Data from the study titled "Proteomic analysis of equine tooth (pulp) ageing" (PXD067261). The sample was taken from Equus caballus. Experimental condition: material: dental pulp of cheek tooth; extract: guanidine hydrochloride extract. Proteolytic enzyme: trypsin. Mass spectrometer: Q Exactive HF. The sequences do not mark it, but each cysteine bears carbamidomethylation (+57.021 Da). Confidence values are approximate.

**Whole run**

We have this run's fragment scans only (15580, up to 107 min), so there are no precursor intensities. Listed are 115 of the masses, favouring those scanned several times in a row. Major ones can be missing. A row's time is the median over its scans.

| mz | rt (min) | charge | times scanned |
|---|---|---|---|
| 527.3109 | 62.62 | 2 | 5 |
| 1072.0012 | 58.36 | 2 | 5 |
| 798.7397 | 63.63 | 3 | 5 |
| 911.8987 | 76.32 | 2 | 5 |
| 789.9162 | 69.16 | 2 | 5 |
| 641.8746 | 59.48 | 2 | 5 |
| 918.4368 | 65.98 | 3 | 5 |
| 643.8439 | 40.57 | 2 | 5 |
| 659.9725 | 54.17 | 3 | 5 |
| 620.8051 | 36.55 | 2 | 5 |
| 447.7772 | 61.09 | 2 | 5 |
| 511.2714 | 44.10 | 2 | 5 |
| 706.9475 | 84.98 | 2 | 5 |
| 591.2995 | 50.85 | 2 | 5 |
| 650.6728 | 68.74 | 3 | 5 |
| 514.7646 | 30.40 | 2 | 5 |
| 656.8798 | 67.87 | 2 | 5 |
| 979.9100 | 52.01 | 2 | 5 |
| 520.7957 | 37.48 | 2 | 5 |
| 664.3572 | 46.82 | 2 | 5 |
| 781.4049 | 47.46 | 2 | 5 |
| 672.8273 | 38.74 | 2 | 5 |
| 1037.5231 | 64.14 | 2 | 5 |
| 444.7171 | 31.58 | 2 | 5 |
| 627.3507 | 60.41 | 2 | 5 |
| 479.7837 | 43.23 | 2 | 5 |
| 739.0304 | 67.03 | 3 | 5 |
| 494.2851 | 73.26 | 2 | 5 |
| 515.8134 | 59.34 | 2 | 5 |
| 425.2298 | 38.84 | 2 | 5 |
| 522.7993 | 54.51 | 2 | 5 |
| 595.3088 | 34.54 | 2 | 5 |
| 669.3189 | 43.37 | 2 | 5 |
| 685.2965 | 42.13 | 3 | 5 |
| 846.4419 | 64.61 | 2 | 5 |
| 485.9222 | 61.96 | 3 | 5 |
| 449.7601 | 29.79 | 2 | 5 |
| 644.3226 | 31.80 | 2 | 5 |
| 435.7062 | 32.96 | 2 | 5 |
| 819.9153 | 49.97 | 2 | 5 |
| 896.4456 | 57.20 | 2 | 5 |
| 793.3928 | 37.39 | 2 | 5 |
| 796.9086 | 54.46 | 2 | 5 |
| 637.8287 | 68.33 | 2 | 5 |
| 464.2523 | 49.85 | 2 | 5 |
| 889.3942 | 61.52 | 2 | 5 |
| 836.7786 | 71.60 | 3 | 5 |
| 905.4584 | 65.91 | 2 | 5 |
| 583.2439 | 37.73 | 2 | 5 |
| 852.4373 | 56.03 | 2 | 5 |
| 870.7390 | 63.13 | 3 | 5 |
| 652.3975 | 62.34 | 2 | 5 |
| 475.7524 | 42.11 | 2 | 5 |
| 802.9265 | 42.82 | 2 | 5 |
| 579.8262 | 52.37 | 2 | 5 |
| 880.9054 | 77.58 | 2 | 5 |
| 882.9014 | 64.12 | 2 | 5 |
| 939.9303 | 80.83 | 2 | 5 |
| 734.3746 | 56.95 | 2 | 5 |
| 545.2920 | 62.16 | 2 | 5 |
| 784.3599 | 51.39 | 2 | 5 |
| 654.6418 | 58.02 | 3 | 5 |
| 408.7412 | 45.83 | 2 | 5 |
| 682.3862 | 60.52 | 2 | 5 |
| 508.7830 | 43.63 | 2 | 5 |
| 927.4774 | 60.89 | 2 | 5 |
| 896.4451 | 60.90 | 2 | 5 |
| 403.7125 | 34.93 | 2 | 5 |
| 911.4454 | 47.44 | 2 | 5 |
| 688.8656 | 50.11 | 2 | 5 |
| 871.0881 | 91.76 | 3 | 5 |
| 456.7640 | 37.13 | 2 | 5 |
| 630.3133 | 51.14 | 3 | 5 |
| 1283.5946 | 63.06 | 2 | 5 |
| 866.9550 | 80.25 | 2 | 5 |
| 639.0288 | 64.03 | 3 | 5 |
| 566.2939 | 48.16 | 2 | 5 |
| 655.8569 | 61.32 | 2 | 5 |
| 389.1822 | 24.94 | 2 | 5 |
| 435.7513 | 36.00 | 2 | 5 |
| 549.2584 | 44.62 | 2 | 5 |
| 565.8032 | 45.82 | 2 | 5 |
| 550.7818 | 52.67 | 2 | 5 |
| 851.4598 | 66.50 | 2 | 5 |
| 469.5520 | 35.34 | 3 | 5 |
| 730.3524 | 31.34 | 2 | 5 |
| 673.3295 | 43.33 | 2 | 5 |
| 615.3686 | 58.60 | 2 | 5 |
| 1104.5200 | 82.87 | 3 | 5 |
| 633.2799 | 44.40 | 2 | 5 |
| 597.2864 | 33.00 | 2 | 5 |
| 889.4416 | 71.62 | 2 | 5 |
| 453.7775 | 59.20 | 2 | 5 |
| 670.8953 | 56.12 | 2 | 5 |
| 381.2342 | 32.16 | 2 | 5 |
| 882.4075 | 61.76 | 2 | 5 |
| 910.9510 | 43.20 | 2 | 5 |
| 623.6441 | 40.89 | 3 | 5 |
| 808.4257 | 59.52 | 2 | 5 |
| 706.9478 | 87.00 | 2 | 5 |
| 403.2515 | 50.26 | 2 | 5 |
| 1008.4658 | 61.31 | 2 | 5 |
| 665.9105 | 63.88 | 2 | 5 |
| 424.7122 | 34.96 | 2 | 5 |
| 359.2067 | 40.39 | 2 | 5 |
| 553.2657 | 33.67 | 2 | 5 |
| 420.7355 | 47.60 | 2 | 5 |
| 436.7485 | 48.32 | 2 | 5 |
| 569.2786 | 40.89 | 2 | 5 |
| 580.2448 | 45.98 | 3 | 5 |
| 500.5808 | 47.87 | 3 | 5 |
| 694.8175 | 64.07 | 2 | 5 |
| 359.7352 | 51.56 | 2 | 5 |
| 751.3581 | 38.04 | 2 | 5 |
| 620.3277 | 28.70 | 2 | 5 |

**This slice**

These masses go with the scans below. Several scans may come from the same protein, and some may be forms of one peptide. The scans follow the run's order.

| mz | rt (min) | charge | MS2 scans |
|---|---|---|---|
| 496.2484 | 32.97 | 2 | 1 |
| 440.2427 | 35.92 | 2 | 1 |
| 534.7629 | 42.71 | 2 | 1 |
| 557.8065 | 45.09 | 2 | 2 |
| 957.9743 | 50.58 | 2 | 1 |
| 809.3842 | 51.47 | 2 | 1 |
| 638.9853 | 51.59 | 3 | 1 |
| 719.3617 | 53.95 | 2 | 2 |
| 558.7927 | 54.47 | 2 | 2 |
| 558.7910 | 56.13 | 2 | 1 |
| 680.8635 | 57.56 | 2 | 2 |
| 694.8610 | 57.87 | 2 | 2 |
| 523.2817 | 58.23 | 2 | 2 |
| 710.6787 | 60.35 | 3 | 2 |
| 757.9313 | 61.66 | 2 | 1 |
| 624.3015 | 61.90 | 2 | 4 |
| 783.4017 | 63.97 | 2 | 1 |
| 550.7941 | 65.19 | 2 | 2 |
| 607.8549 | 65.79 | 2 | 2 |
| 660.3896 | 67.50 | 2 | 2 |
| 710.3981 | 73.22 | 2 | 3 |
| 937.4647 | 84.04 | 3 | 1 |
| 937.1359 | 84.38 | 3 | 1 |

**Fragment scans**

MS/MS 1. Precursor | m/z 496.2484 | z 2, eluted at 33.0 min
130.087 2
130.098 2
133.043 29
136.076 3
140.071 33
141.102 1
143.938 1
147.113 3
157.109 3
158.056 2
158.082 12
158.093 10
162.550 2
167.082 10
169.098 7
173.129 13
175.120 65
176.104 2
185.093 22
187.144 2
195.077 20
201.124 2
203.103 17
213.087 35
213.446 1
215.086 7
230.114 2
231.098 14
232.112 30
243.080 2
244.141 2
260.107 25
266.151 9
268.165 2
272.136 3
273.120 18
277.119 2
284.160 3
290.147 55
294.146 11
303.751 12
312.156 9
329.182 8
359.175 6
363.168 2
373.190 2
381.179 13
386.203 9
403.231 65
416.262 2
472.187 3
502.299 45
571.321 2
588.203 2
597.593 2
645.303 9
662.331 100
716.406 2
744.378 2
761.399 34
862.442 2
Peak identities:
- y(1) +R, 175.120
- y(2) +D, 290.147
- y(3) +L, 403.231
- y(4) +V, 502.299
- y(5) +C, 662.331
- y(6) +V, 761.399
- y(7) +T, 862.442
- b(2) +ET, 231.098
- y(1)-H2O, 157.109
- y(1)-NH3, 158.093
- y(2)-H2O, 272.136
- y(2)-NH3, 273.120
- y(3)-NH3, 386.203
- y(5)-NH3, 645.303
- y(6)-NH3, 744.378
- b(2)-H2O, 213.087
- b(3)-H2O, 312.156
- b(4)-H2O, 472.187
- a(2), 203.103
- internal TV-CO, 173.129
- internal TV, 201.124
- internal VC-CO, 232.112
- internal VC, 260.107
- internal VCV, 359.175
- internal CVL, 373.190
- imm(C(cam)), 133.043
Proposed sequence: ETVCVLDR (confidence 99%)
Protein: Uncharacterized protein (LOC100064703, F6RP73)

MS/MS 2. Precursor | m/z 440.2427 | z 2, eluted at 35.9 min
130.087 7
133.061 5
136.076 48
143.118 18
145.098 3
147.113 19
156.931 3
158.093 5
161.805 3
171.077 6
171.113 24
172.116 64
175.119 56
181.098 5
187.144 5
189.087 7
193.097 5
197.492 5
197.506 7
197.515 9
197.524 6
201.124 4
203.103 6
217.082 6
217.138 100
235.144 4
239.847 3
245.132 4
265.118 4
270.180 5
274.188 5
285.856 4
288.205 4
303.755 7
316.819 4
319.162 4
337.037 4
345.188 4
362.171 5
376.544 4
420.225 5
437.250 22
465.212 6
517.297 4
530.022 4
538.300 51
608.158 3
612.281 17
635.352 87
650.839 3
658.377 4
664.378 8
Peak identities:
- y(1) +R, 175.119
- y(2) +V, 274.188
- y(3) +Y, 437.250
- y(4) +T, 538.300
- y(5) +P, 635.352
- b(2) +ML, 245.132
- y(1)-NH3, 158.093
- y(3)-NH3, 420.225
- a(2), 217.138
- internal TY, 265.118
- internal PTY, 362.171
- imm(Y), 136.076
Proposed sequence: MLPTYVR (confidence 98%)
Protein: Hexokinase-3 (HK3, F6Z3G9)

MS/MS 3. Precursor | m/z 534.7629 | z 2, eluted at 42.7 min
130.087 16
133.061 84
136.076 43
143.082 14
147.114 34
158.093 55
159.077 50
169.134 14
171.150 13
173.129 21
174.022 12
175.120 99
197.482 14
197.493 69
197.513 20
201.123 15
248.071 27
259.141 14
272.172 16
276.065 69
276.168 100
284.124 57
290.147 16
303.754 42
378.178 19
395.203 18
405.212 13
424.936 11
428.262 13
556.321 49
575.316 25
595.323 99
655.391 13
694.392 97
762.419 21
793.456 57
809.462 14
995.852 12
Peak identities:
- y(1) +R, 175.120
- y(3) +YG, 395.203
- y(5) +SI, 595.323
- y(6) +V, 694.392
- y(7) +V, 793.456
- b(2) +DC, 276.065
- y(1)-NH3, 158.093
- y(3)-NH3, 378.178
- a(2), 248.071
- internal SI-CO, 173.129
- internal SI, 201.123
- imm(Y), 136.076
Proposed sequence: DCVVSIYGR (confidence 99%)
Protein: Protein 4.2 (EPB42, F6ZDW1)

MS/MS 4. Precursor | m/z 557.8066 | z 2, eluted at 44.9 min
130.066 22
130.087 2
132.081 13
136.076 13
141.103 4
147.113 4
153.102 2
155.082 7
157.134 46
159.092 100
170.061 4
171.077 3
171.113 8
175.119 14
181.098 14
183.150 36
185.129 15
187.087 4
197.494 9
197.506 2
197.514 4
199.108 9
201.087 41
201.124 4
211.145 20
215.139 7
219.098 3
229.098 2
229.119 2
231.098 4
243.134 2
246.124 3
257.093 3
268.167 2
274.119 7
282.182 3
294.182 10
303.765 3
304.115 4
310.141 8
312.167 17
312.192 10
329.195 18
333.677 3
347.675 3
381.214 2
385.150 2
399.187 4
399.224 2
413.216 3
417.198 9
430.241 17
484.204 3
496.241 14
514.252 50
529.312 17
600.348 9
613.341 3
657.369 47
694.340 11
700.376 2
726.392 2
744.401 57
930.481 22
Peak identities:
- y(1) +R, 175.119
- y(3) +PG, 329.195
- y(4) +T, 430.241
- y(5) +V, 529.312
- y(6) +A, 600.348
- y(7) +G, 657.369
- y(8) +S, 744.401
- y(9) +W, 930.481
- b(2) +AL, 185.129
- y(3)-NH3, 312.167
- y(4)-NH3, 413.216
- y(8)-H2O, 726.392
- a(2), 157.134
- internal PG, 155.082
- internal AV, 171.113
- internal TP-H2O, 181.098
- internal TP, 199.108
- internal VT, 201.124
- internal WS-CO, 246.124
- internal WS, 274.119
- imm(W), 159.092
Proposed sequence: ALWSGAVTPGR (confidence 99%)
Protein: Alpha-1-B glycoprotein (A1BG, F6VJR6)

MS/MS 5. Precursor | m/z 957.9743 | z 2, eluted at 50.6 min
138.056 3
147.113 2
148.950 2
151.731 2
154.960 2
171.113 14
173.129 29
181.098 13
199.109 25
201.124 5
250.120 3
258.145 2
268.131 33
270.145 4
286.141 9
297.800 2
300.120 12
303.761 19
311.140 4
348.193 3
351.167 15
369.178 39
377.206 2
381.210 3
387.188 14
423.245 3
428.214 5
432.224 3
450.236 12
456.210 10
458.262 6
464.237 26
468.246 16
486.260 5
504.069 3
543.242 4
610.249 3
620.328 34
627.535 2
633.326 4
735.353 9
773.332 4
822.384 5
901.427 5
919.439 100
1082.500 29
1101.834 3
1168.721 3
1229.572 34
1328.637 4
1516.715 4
Peak identities:
- y(1) +K, 147.113
- y(3) +TE, 377.206
- y(4) +S, 464.237
- y(6) +GV, 620.328
- y(7) +D, 735.353
- y(8) +S, 822.384
- y(9) +P, 919.439
- y(10) +Y, 1082.500
- y(11) +F, 1229.572
- y(12) +V, 1328.637
- y(14) +ST, 1516.715
- b(2) +SI, 201.124
- b(5) +PTS, 486.260
- y(2)-H2O, 258.145
- y(9)-H2O, 901.427
- b(4)-H2O, 381.210
- b(5)-H2O, 468.246
- a(2), 173.129
- a(5), 458.262
- internal PT-CO, 171.113
- internal PT-H2O, 181.098
- internal PT, 199.109
- internal PTS-H2O, 268.131
- internal PTS, 286.141
- internal PSD, 300.120
- internal FY, 311.140
- internal TVF, 348.193
- internal PTST, 387.188
- internal PSDGV, 456.210
- internal PSDGVS, 543.242
- internal PTSTVF, 633.326
Proposed sequence: SIPTSTVFYPSDGVSTEK (confidence 99%)
Protein: Transketolase (TKT, A0A9L0SW60)

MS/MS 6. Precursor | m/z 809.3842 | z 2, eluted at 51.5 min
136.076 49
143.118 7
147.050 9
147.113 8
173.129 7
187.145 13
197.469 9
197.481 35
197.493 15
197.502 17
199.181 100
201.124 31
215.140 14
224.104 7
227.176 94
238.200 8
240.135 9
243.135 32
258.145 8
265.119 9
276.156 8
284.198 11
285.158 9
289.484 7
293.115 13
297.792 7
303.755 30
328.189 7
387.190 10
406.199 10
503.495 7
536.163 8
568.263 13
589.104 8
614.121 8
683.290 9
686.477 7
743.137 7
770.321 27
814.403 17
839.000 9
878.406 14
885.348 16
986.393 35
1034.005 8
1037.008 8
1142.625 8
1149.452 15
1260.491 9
Peak identities:
- y(1) +K, 147.113
- y(2) +E, 276.156
- y(4) +YE, 568.263
- y(5) +N(+0.98), 683.290
- y(6) +S, 770.321
- y(7) +D, 885.348
- y(8) +T, 986.393
- y(9) +Y, 1149.452
- b(2) +LL, 227.176
- y(2)-H2O, 258.145
- y(3)-H2O, 387.190
- y(10)-H2O, 1260.491
- a(2), 199.181
- internal LE-CO, 215.140
- internal LE, 243.135
- internal YT, 265.119
- internal EY, 293.115
- internal LEY, 406.199
- imm(Y), 136.076
Proposed sequence: LLLEYTDSN(+0.98)YEEK (confidence 99%)
Protein: Glutathione S-transferase (A0A3Q2I9R9)

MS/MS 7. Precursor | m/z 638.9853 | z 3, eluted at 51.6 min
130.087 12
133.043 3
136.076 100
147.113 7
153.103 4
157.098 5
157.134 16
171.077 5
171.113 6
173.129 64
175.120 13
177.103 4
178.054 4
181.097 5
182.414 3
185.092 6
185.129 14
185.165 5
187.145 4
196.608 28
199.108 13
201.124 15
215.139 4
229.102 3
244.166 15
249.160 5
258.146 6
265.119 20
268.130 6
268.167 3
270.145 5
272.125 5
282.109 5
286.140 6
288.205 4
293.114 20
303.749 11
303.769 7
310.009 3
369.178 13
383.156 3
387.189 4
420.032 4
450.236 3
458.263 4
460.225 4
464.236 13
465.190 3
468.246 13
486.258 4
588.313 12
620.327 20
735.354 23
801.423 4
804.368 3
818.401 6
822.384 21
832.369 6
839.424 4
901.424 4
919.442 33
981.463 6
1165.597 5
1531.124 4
Same neutral mass as scan 5, in a different charge state. Recurring here: scan 5's b(2), b(5), y(1), y(4), y(6), y(7), y(8) and y(9).
Peak identities:
- y(1) +K, 147.113
- y(4) +STE, 464.236
- y(6) +GV, 620.327
- y(7) +D, 735.354
- y(8) +S, 822.384
- y(9) +P, 919.442
- y(9)(2+), 460.225
- b(2) +SI, 201.124
- b(5) +PTS, 486.258
- y(1)-NH3, 130.087
- y(2)-H2O, 258.146
- y(8)-H2O, 804.368
- y(9)-H2O, 901.424
- b(5)-H2O, 468.246
- a(2), 173.129
- a(5), 458.263
- internal GV, 157.098
- internal PT-CO, 171.113
- internal PT-H2O, 181.097
- internal PS, 185.092
- internal PT, 199.108
- internal PTS-H2O, 268.130
- internal DGV, 272.125
- internal PTS, 286.140
- internal PTST, 387.189
- imm(Y), 136.076
Proposed sequence: SIPTSTVFYPSDGVSTEK (confidence 90%)
Protein: Transketolase (TKT, A0A9L0SW60)

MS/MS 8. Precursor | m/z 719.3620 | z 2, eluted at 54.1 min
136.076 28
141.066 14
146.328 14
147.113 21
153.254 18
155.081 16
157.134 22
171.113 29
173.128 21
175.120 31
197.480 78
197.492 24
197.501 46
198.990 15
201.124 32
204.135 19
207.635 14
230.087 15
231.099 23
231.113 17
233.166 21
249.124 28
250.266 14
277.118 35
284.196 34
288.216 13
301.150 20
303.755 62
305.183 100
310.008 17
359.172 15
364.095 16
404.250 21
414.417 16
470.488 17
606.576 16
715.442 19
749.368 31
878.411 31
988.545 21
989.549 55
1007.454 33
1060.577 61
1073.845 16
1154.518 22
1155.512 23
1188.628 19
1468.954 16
Peak identities:
- y(1) +K, 147.113
- y(2) +G, 204.135
- y(3) +T, 305.183
- y(4) +V, 404.250
- y(7) +TED, 749.368
- y(8) +E, 878.411
- y(9) +E, 1007.454
- y(10) +F, 1154.518
- b(2) +LG, 171.113
- b(3) +I, 284.196
- y(10) iso1, 1155.512
Proposed sequence: LGIFEETEDVTGK (confidence 99%)
Protein: Calcium-transporting ATPase (ATP2A3, A0A3Q2GWH4)

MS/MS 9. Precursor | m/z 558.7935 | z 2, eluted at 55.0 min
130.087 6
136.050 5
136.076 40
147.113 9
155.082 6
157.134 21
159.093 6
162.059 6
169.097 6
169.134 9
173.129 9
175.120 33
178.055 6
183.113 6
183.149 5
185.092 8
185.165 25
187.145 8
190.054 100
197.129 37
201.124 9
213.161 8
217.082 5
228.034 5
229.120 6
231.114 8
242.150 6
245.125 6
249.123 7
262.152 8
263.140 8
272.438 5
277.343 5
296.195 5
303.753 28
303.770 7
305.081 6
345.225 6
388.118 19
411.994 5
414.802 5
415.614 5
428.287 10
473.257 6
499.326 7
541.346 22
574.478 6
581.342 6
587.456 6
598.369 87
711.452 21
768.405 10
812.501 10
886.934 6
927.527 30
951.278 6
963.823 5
Peak identities:
- y(1) +R, 175.120
- y(3) +GL, 345.225
- y(5) +PV, 541.346
- y(6) +G, 598.369
- y(7) +I, 711.452
- y(8) +T, 812.501
- y(9) +D, 927.527
- b(1) +(+42.01)-M(+15.99), 190.054
- b(2) +D, 305.081
- y(6)-NH3, 581.342
- b(3)-H2O, 388.118
- a(1), 162.059
- internal GP, 155.082
- internal PV-CO, 169.134
- internal PV, 197.129
- internal DT, 217.082
Proposed sequence: (+42.01)-M(+15.99)DTIGPVGLR (confidence 99%)
Protein: Hexokinase-3 (HK3, F6Z3G9)

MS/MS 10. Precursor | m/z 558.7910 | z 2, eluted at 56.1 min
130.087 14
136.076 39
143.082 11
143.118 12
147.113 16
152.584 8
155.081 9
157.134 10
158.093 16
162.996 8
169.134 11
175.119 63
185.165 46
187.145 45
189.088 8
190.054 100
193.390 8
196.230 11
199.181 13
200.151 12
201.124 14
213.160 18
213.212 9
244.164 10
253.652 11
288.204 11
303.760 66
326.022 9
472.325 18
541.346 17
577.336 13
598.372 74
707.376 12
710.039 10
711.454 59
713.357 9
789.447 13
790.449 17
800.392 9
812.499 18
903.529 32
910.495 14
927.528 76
Same precursor as scan 9. Shared peaks include scan 9's b(1), y(1), y(5), y(6), y(7), y(8) and y(9).
Peak identities:
- y(1) +R, 175.119
- y(2) +L, 288.204
- y(5) +PVG, 541.346
- y(6) +G, 598.372
- y(7) +I, 711.454
- y(8) +T, 812.499
- y(9) +D, 927.528
- b(1) +(+42.01)-M(+15.99), 190.054
- y(1)-NH3, 158.093
- y(9)-NH3, 910.495
- internal GP, 155.081
Proposed sequence: (+42.01)-M(+15.99)DTIGPVGLR (confidence 99%)
Protein: Hexokinase-3 (HK3, F6Z3G9)

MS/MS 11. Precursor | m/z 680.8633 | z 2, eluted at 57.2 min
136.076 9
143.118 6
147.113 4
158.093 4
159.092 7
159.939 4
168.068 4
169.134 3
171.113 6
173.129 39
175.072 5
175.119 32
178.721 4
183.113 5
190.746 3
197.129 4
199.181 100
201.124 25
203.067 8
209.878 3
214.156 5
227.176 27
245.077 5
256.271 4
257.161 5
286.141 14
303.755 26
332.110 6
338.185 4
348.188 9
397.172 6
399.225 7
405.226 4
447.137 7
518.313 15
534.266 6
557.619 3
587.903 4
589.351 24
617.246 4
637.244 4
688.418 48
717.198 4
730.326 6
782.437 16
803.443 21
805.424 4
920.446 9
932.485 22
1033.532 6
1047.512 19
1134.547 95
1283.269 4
Peak identities:
- y(1) +R, 175.119
- y(3) +MV, 405.226
- y(4) +L, 518.313
- y(5) +A, 589.351
- y(6) +V, 688.418
- y(7) +D, 803.443
- y(8) +E, 932.485
- y(9) +D, 1047.512
- y(10) +S, 1134.547
- b(2) +LL, 227.176
- y(1)-NH3, 158.093
- y(2)-NH3, 257.161
- a(2), 199.181
- internal VA-CO, 143.118
- internal VA, 171.113
- internal LS-CO, 173.129
- internal SD-CO, 175.072
- internal LS-H2O, 183.113
- internal LS, 201.124
- internal SD, 203.067
- internal DE, 245.077
- internal DVA, 286.141
- internal SDE, 332.110
- internal DVAL, 399.225
- internal SDED, 447.137
Proposed sequence: LLSDEDVALMVR (confidence 99%)
Protein: Neutrophil cytosol factor 4 (NCF4, A0A3Q2HP23)

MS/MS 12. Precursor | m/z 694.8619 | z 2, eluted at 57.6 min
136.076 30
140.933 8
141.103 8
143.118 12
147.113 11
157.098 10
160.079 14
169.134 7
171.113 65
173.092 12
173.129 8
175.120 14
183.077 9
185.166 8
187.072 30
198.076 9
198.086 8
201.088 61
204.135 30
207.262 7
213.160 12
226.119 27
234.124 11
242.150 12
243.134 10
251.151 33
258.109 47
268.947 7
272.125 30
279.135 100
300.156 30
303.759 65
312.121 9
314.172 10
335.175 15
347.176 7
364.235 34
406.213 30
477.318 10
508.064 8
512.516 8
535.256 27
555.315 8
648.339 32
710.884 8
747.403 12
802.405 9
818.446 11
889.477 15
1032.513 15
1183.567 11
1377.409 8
Peak identities:
- y(1) +K, 147.113
- y(2) +G, 204.135
- y(3) +M, 335.175
- y(4) +A, 406.213
- y(5) +E, 535.256
- y(6) +I, 648.339
- y(7) +V, 747.403
- y(8) +A, 818.446
- y(9) +A, 889.477
- b(2) +IG, 171.113
- b(3) +E, 300.156
- a(2), 143.118
- internal AAV, 242.150
- internal GEA, 258.109
- internal AEA, 272.125
- internal IEA, 314.172
Proposed sequence: IGEAEAAVIEAMGK (confidence 99%)
Protein: Flotillin (FLOT2, A0A9L0S2N0)

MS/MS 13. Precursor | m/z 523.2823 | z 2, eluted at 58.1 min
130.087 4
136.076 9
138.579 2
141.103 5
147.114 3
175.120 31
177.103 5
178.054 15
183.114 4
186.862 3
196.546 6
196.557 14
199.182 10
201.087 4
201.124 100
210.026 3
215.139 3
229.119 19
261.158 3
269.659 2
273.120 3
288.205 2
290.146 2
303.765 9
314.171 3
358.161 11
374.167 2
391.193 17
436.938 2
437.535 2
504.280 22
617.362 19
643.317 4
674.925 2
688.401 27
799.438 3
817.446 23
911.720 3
Peak identities:
- y(1) +R, 175.120
- y(2) +D, 290.146
- y(3) +T, 391.193
- y(4) +I, 504.280
- y(5) +L, 617.362
- y(6) +A, 688.401
- y(7) +E, 817.446
- b(2) +DL, 229.119
- b(3) +E, 358.161
- y(2)-NH3, 273.120
- y(3)-NH3, 374.167
- y(7)-H2O, 799.438
- a(2), 201.124
- internal EA, 201.087
- internal IT, 215.139
- internal LEA, 314.171
Proposed sequence: DLEALITDR (confidence 99%)
Protein: Phosphoglucomutase-1 (PGM1, F6X8Q2)

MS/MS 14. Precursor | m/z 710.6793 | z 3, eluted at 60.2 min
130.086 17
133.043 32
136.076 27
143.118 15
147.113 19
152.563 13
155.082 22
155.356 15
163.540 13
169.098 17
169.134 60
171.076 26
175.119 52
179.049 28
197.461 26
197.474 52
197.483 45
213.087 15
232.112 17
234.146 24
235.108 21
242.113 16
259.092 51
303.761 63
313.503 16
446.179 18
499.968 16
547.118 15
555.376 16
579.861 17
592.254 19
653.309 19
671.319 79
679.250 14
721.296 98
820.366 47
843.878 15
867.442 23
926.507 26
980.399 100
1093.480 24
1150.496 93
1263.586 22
Peak identities:
- y(1) +R, 175.119
- y(4) +ECQ, 592.254
- y(5) +E, 721.296
- y(6) +V, 820.366
- y(7) +C, 980.399
- y(8) +I, 1093.480
- y(9) +G, 1150.496
- y(10) +I, 1263.586
- b(7), 671.319
- b(9) +PV, 867.442
- y(3)-NH3, 446.179
- b(7)-H2O, 653.309
- internal GP, 155.082
- internal AP, 169.098
- internal EE, 259.092
- imm(C(cam)), 133.043
Proposed sequence: TCAPALGPVIGICVEECQR (confidence 99%)
Protein: WAP domain-containing protein (LOC102148710, A0A3Q2KWM2)

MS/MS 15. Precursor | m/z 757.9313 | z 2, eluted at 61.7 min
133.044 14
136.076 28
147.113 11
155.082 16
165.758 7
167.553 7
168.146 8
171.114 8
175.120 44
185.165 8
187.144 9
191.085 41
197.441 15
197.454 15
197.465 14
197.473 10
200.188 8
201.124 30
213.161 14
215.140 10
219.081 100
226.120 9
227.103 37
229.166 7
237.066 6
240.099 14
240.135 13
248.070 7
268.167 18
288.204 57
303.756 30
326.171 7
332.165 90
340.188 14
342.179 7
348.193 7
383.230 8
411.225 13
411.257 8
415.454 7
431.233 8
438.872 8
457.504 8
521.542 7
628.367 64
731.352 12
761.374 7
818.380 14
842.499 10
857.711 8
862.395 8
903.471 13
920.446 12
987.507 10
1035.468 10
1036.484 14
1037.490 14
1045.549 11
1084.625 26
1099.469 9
Peak identities:
- y(1) +K, 147.113
- y(6), 628.367
- y(8) +TL, 842.499
- y(10) +LE, 1084.625
- b(2) +M(+15.99)A, 219.081
- b(3) +L, 332.165
- b(4) +V, 431.233
- y(2)-NH3, 201.124
- b(2)-CH4SO, 155.082
- b(3)-CH4SO, 268.167
- a(2), 191.085
- internal LPE, 340.188
- internal PEIA, 411.225
Proposed sequence: M(+15.99)ALVLETLPEIAAK (confidence 90%)
Protein: Flotillin (FLOT2, A0A9L0S2N0)

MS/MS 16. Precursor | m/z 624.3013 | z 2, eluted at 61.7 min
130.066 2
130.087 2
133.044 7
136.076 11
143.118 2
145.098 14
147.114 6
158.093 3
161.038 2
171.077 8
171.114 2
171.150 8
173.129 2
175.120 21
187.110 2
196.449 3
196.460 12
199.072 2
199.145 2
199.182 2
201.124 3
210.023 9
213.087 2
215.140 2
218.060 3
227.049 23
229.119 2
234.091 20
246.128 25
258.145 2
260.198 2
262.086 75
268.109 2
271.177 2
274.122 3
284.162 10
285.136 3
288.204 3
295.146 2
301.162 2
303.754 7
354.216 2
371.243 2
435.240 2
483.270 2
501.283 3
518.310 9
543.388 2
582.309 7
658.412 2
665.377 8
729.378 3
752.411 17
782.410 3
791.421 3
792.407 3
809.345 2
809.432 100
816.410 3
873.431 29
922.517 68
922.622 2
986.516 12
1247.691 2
Peak identities:
- y(1) +R, 175.120
- y(2) +L, 288.204
- y(3) +M(+15.99), 435.240
- y(4) +F, 582.309
- y(5) +F, 729.378
- y(6) +S, 816.410
- y(7) +G, 873.431
- y(8) +I, 986.516
- b(2) +TC, 262.086
- y(1)-NH3, 158.093
- y(2)-NH3, 271.177
- y(3)-CH4SO, 371.243
- y(4)-CH4SO, 518.310
- y(5)-CH4SO, 665.377
- y(6)-CH4SO, 752.411
- y(7)-CH4SO, 809.432
- y(8)-CH4SO, 922.517
- a(2), 234.091
- internal IGS, 258.145
- imm(C(cam)), 133.044
Proposed sequence: TCIGSFFM(+15.99)LR (confidence 99%)
Protein: Uncharacterized protein (LOC100064703, F6RP73)

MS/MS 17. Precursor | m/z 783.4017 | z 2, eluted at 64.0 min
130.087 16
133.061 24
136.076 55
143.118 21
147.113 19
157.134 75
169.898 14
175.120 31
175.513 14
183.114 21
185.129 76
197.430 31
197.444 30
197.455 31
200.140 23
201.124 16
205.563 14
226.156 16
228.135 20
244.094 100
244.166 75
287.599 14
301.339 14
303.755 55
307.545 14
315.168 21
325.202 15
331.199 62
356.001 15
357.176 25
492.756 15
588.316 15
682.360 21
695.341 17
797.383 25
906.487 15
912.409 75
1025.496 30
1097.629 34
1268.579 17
Peak identities:
- y(1) +K, 147.113
- y(2) +P, 244.166
- y(3) +S, 331.199
- y(6) +GFF, 682.360
- y(7) +N(+0.98), 797.383
- y(8) +D, 912.409
- y(9) +I, 1025.496
- y(11) +DQ, 1268.579
- b(2) +LA, 185.129
- y(1)-NH3, 130.087
- y(2)-H2O, 226.156
- a(2), 157.134
- internal DQ, 244.094
- internal IDQ, 357.176
Proposed sequence: LAIDQIDN(+0.98)GFFSPK (confidence 99%)
Protein: Alpha-1,4 glucan phosphorylase (PYGL, A0A9L0TSV9)

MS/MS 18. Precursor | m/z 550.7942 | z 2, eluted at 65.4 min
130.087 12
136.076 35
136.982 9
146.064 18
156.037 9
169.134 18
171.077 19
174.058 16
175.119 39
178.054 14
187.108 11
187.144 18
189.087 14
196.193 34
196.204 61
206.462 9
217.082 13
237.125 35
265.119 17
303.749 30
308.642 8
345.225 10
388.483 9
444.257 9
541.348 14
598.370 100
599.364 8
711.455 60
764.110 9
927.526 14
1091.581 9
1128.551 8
Against scan 10, the neutral mass is about 15.99 Da lighter. Shared peaks include that scan's y(1), y(5), y(6), y(7) and y(9). Moved by the same mass: scan 10's b(1) to 174.058.
Peak identities:
- y(1) +R, 175.119
- y(3) +GL, 345.225
- y(5) +PV, 541.348
- y(6) +G, 598.370
- y(7) +I, 711.455
- y(9) +DT, 927.526
- b(1) +(+42.01)-M, 174.058
- a(1), 146.064
Proposed sequence: (+42.01)-MDTIGPVGLR (confidence 99%)
Protein: Hexokinase-3 (HK3, F6Z3G9)

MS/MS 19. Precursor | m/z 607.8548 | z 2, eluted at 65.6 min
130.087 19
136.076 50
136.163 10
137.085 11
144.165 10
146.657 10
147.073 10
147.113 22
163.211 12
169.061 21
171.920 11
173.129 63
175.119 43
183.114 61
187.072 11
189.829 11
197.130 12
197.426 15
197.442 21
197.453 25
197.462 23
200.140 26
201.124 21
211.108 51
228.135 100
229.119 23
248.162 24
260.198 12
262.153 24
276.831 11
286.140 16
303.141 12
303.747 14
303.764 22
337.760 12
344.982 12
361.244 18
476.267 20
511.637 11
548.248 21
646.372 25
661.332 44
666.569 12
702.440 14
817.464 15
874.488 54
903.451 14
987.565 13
Peak identities:
- y(1) +K, 147.113
- y(2) +T, 248.162
- y(3) +L, 361.244
- y(6) +IVE, 702.440
- y(7) +D, 817.464
- y(8) +G, 874.488
- y(9) +L, 987.565
- b(2) +LN, 228.135
- y(1)-NH3, 130.087
- b(2)-NH3, 211.108
- a(2), 200.140
- internal LGD, 286.140
Proposed sequence: LNLGDIVELTK (confidence 99%)
Protein: Proto-oncogene vav (VAV1, F6VK33)

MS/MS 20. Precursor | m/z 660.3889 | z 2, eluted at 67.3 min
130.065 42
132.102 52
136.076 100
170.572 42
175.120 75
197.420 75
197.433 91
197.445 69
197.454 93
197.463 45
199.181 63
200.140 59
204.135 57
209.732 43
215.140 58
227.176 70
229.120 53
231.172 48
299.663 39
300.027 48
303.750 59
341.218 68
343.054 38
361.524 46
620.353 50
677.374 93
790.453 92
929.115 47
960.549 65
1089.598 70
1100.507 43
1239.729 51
Peak identities:
- y(1) +I, 132.102
- y(2) +V, 231.172
- b(2) +LL, 227.176
- b(5) +QQH, 620.353
- b(6) +G, 677.374
- b(7) +L, 790.453
- b(9) +LG, 960.549
- b(10) +E, 1089.598
- a(2), 199.181
- internal GLLG, 341.218
Proposed sequence: LLQQHGLLGEVI (confidence 99%)
Protein: Voltage-gated hydrogen channel 1 (HVCN1, A0A9L0RVV9)

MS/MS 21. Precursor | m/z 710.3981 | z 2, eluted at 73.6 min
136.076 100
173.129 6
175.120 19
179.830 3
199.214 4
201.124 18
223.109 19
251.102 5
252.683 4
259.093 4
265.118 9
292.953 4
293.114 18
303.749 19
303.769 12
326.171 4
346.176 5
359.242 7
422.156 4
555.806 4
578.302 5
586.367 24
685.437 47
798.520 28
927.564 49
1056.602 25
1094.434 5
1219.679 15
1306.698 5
Peak identities:
- y(1) +R, 175.120
- y(3) +AL, 359.242
- y(5) +NL, 586.367
- y(6) +V, 685.437
- y(7) +I, 798.520
- y(8) +E, 927.564
- y(9) +E, 1056.602
- y(10) +Y, 1219.679
- y(11) +S, 1306.698
- b(2) +LS, 201.124
- b(3)-H2O, 346.176
- a(2), 173.129
- internal SY-CO, 223.109
- internal SY, 251.102
- internal EE, 259.093
- internal YE-CO, 265.118
- internal YE, 293.114
- internal YEE, 422.156
- imm(Y), 136.076
Proposed sequence: LSYEEIVNLALR (confidence 99%)
Protein: Uncharacterized protein (LOC100064703, F6RP73)

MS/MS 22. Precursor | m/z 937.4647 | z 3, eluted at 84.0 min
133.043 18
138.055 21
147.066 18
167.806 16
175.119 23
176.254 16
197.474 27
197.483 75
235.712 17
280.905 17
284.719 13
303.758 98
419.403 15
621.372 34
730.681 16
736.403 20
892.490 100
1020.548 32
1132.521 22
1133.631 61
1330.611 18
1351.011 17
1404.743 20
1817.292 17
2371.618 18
Peak identities:
- y(1) +R, 175.119
- y(5), 621.372
- y(6) +D, 736.403
- y(8) +GV, 892.490
- y(9) +Q, 1020.548
- y(10) +L, 1133.631
- y(13) +N(+0.98)GV, 1404.743
- b(12), 1132.521
- imm(C(cam)), 133.043
Proposed sequence: AGICFGDSGGPLICN(+0.98)GVLQGVDSFVIR with an M+1 precursor (confidence 90%)
Protein: Proteinase 3 (PRTN3, A0A3Q2HN65)

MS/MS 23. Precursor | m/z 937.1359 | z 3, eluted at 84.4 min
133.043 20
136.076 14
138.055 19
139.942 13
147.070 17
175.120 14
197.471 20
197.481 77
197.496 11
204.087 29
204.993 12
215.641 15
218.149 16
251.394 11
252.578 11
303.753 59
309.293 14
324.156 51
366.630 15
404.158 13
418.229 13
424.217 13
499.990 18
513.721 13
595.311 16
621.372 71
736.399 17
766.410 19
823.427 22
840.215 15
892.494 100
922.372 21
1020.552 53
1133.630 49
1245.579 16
Peak identities:
- y(1) +R, 175.120
- y(5), 621.372
- y(6) +D, 736.399
- y(7)(2+) +V, 418.229
- y(8) +G, 892.494
- y(9) +Q, 1020.552
- y(10) +L, 1133.630
- b(10), 922.372
- b(13) +PLI, 1245.579
- imm(C(cam)), 133.043
Proposed sequence: AGICFGDSGGPLICNGVLQGVDSFVIR with an M+1 precursor (confidence 85%)
Protein: Proteinase 3 (PRTN3, A0A3Q2HN65)

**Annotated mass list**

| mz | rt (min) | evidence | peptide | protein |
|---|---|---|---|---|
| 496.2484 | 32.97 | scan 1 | ETVCVLDR | Uncharacterized protein (F6RP73) |
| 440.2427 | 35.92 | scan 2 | MLPTYVR | HK3 |
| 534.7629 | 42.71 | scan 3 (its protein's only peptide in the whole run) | DCVVSIYGR | EPB42 (rests on one peptide) |
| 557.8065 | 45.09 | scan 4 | ALWSGAVTPGR | A1BG |
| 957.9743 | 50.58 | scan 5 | SIPTSTVFYPSDGVSTEK | TKT |
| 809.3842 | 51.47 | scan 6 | LLLEYTDSN(+0.98)YEEK | Glutathione S-transferase (A0A3Q2I9R9) |
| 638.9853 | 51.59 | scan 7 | SIPTSTVFYPSDGVSTEK | TKT |
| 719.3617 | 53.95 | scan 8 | LGIFEETEDVTGK | ATP2A3 |
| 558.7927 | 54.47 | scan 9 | (+42.01)-M(+15.99)DTIGPVGLR | HK3 |
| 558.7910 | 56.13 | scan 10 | (+42.01)-M(+15.99)DTIGPVGLR | HK3 |
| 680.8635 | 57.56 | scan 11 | LLSDEDVALMVR | NCF4 |
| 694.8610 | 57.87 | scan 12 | IGEAEAAVIEAMGK | FLOT2 |
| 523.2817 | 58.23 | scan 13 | DLEALITDR | PGM1 |
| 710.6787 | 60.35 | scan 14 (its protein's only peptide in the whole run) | TCAPALGPVIGICVEECQR | WAP domain-containing protein (A0A3Q2KWM2) (rests on one peptide) |
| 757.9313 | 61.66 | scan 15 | M(+15.99)ALVLETLPEIAAK | FLOT2 |
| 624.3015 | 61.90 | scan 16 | TCIGSFFM(+15.99)LR | Uncharacterized protein (F6RP73) |
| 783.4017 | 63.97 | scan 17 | LAIDQIDN(+0.98)GFFSPK | PYGL |
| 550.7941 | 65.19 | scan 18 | (+42.01)-MDTIGPVGLR | HK3 |
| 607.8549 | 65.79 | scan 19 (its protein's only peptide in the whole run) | LNLGDIVELTK | VAV1 (rests on one peptide) |
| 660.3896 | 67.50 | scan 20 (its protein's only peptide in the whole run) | LLQQHGLLGEVI | HVCN1 (rests on one peptide) |
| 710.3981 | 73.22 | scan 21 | LSYEEIVNLALR | Uncharacterized protein (F6RP73) |
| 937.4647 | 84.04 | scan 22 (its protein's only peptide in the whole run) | AGICFGDSGGPLICN(+0.98)GVLQGVDSFVIR with an M+1 precursor | PRTN3 (rests on one peptide) |
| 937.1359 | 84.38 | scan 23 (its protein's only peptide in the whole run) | AGICFGDSGGPLICNGVLQGVDSFVIR with an M+1 precursor | PRTN3 (rests on one peptide) |

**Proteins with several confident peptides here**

- Scans 1, 16 and 21: 3 peptides of Uncharacterized protein (LOC100064703, F6RP73). These scans cover residues 25-36, 73-80 and 97-106 of its 174 residues.
- Scans 2, 9, 10 and 18: 2 peptides of Hexokinase-3 (HK3, F6Z3G9). These scans cover residues 1-10 and 521-527 of its 924 residues.
- Scans 12 and 15: 2 peptides of Flotillin (FLOT2, A0A9L0S2N0). These scans cover residues 317-330 and 352-365 of its 423 residues.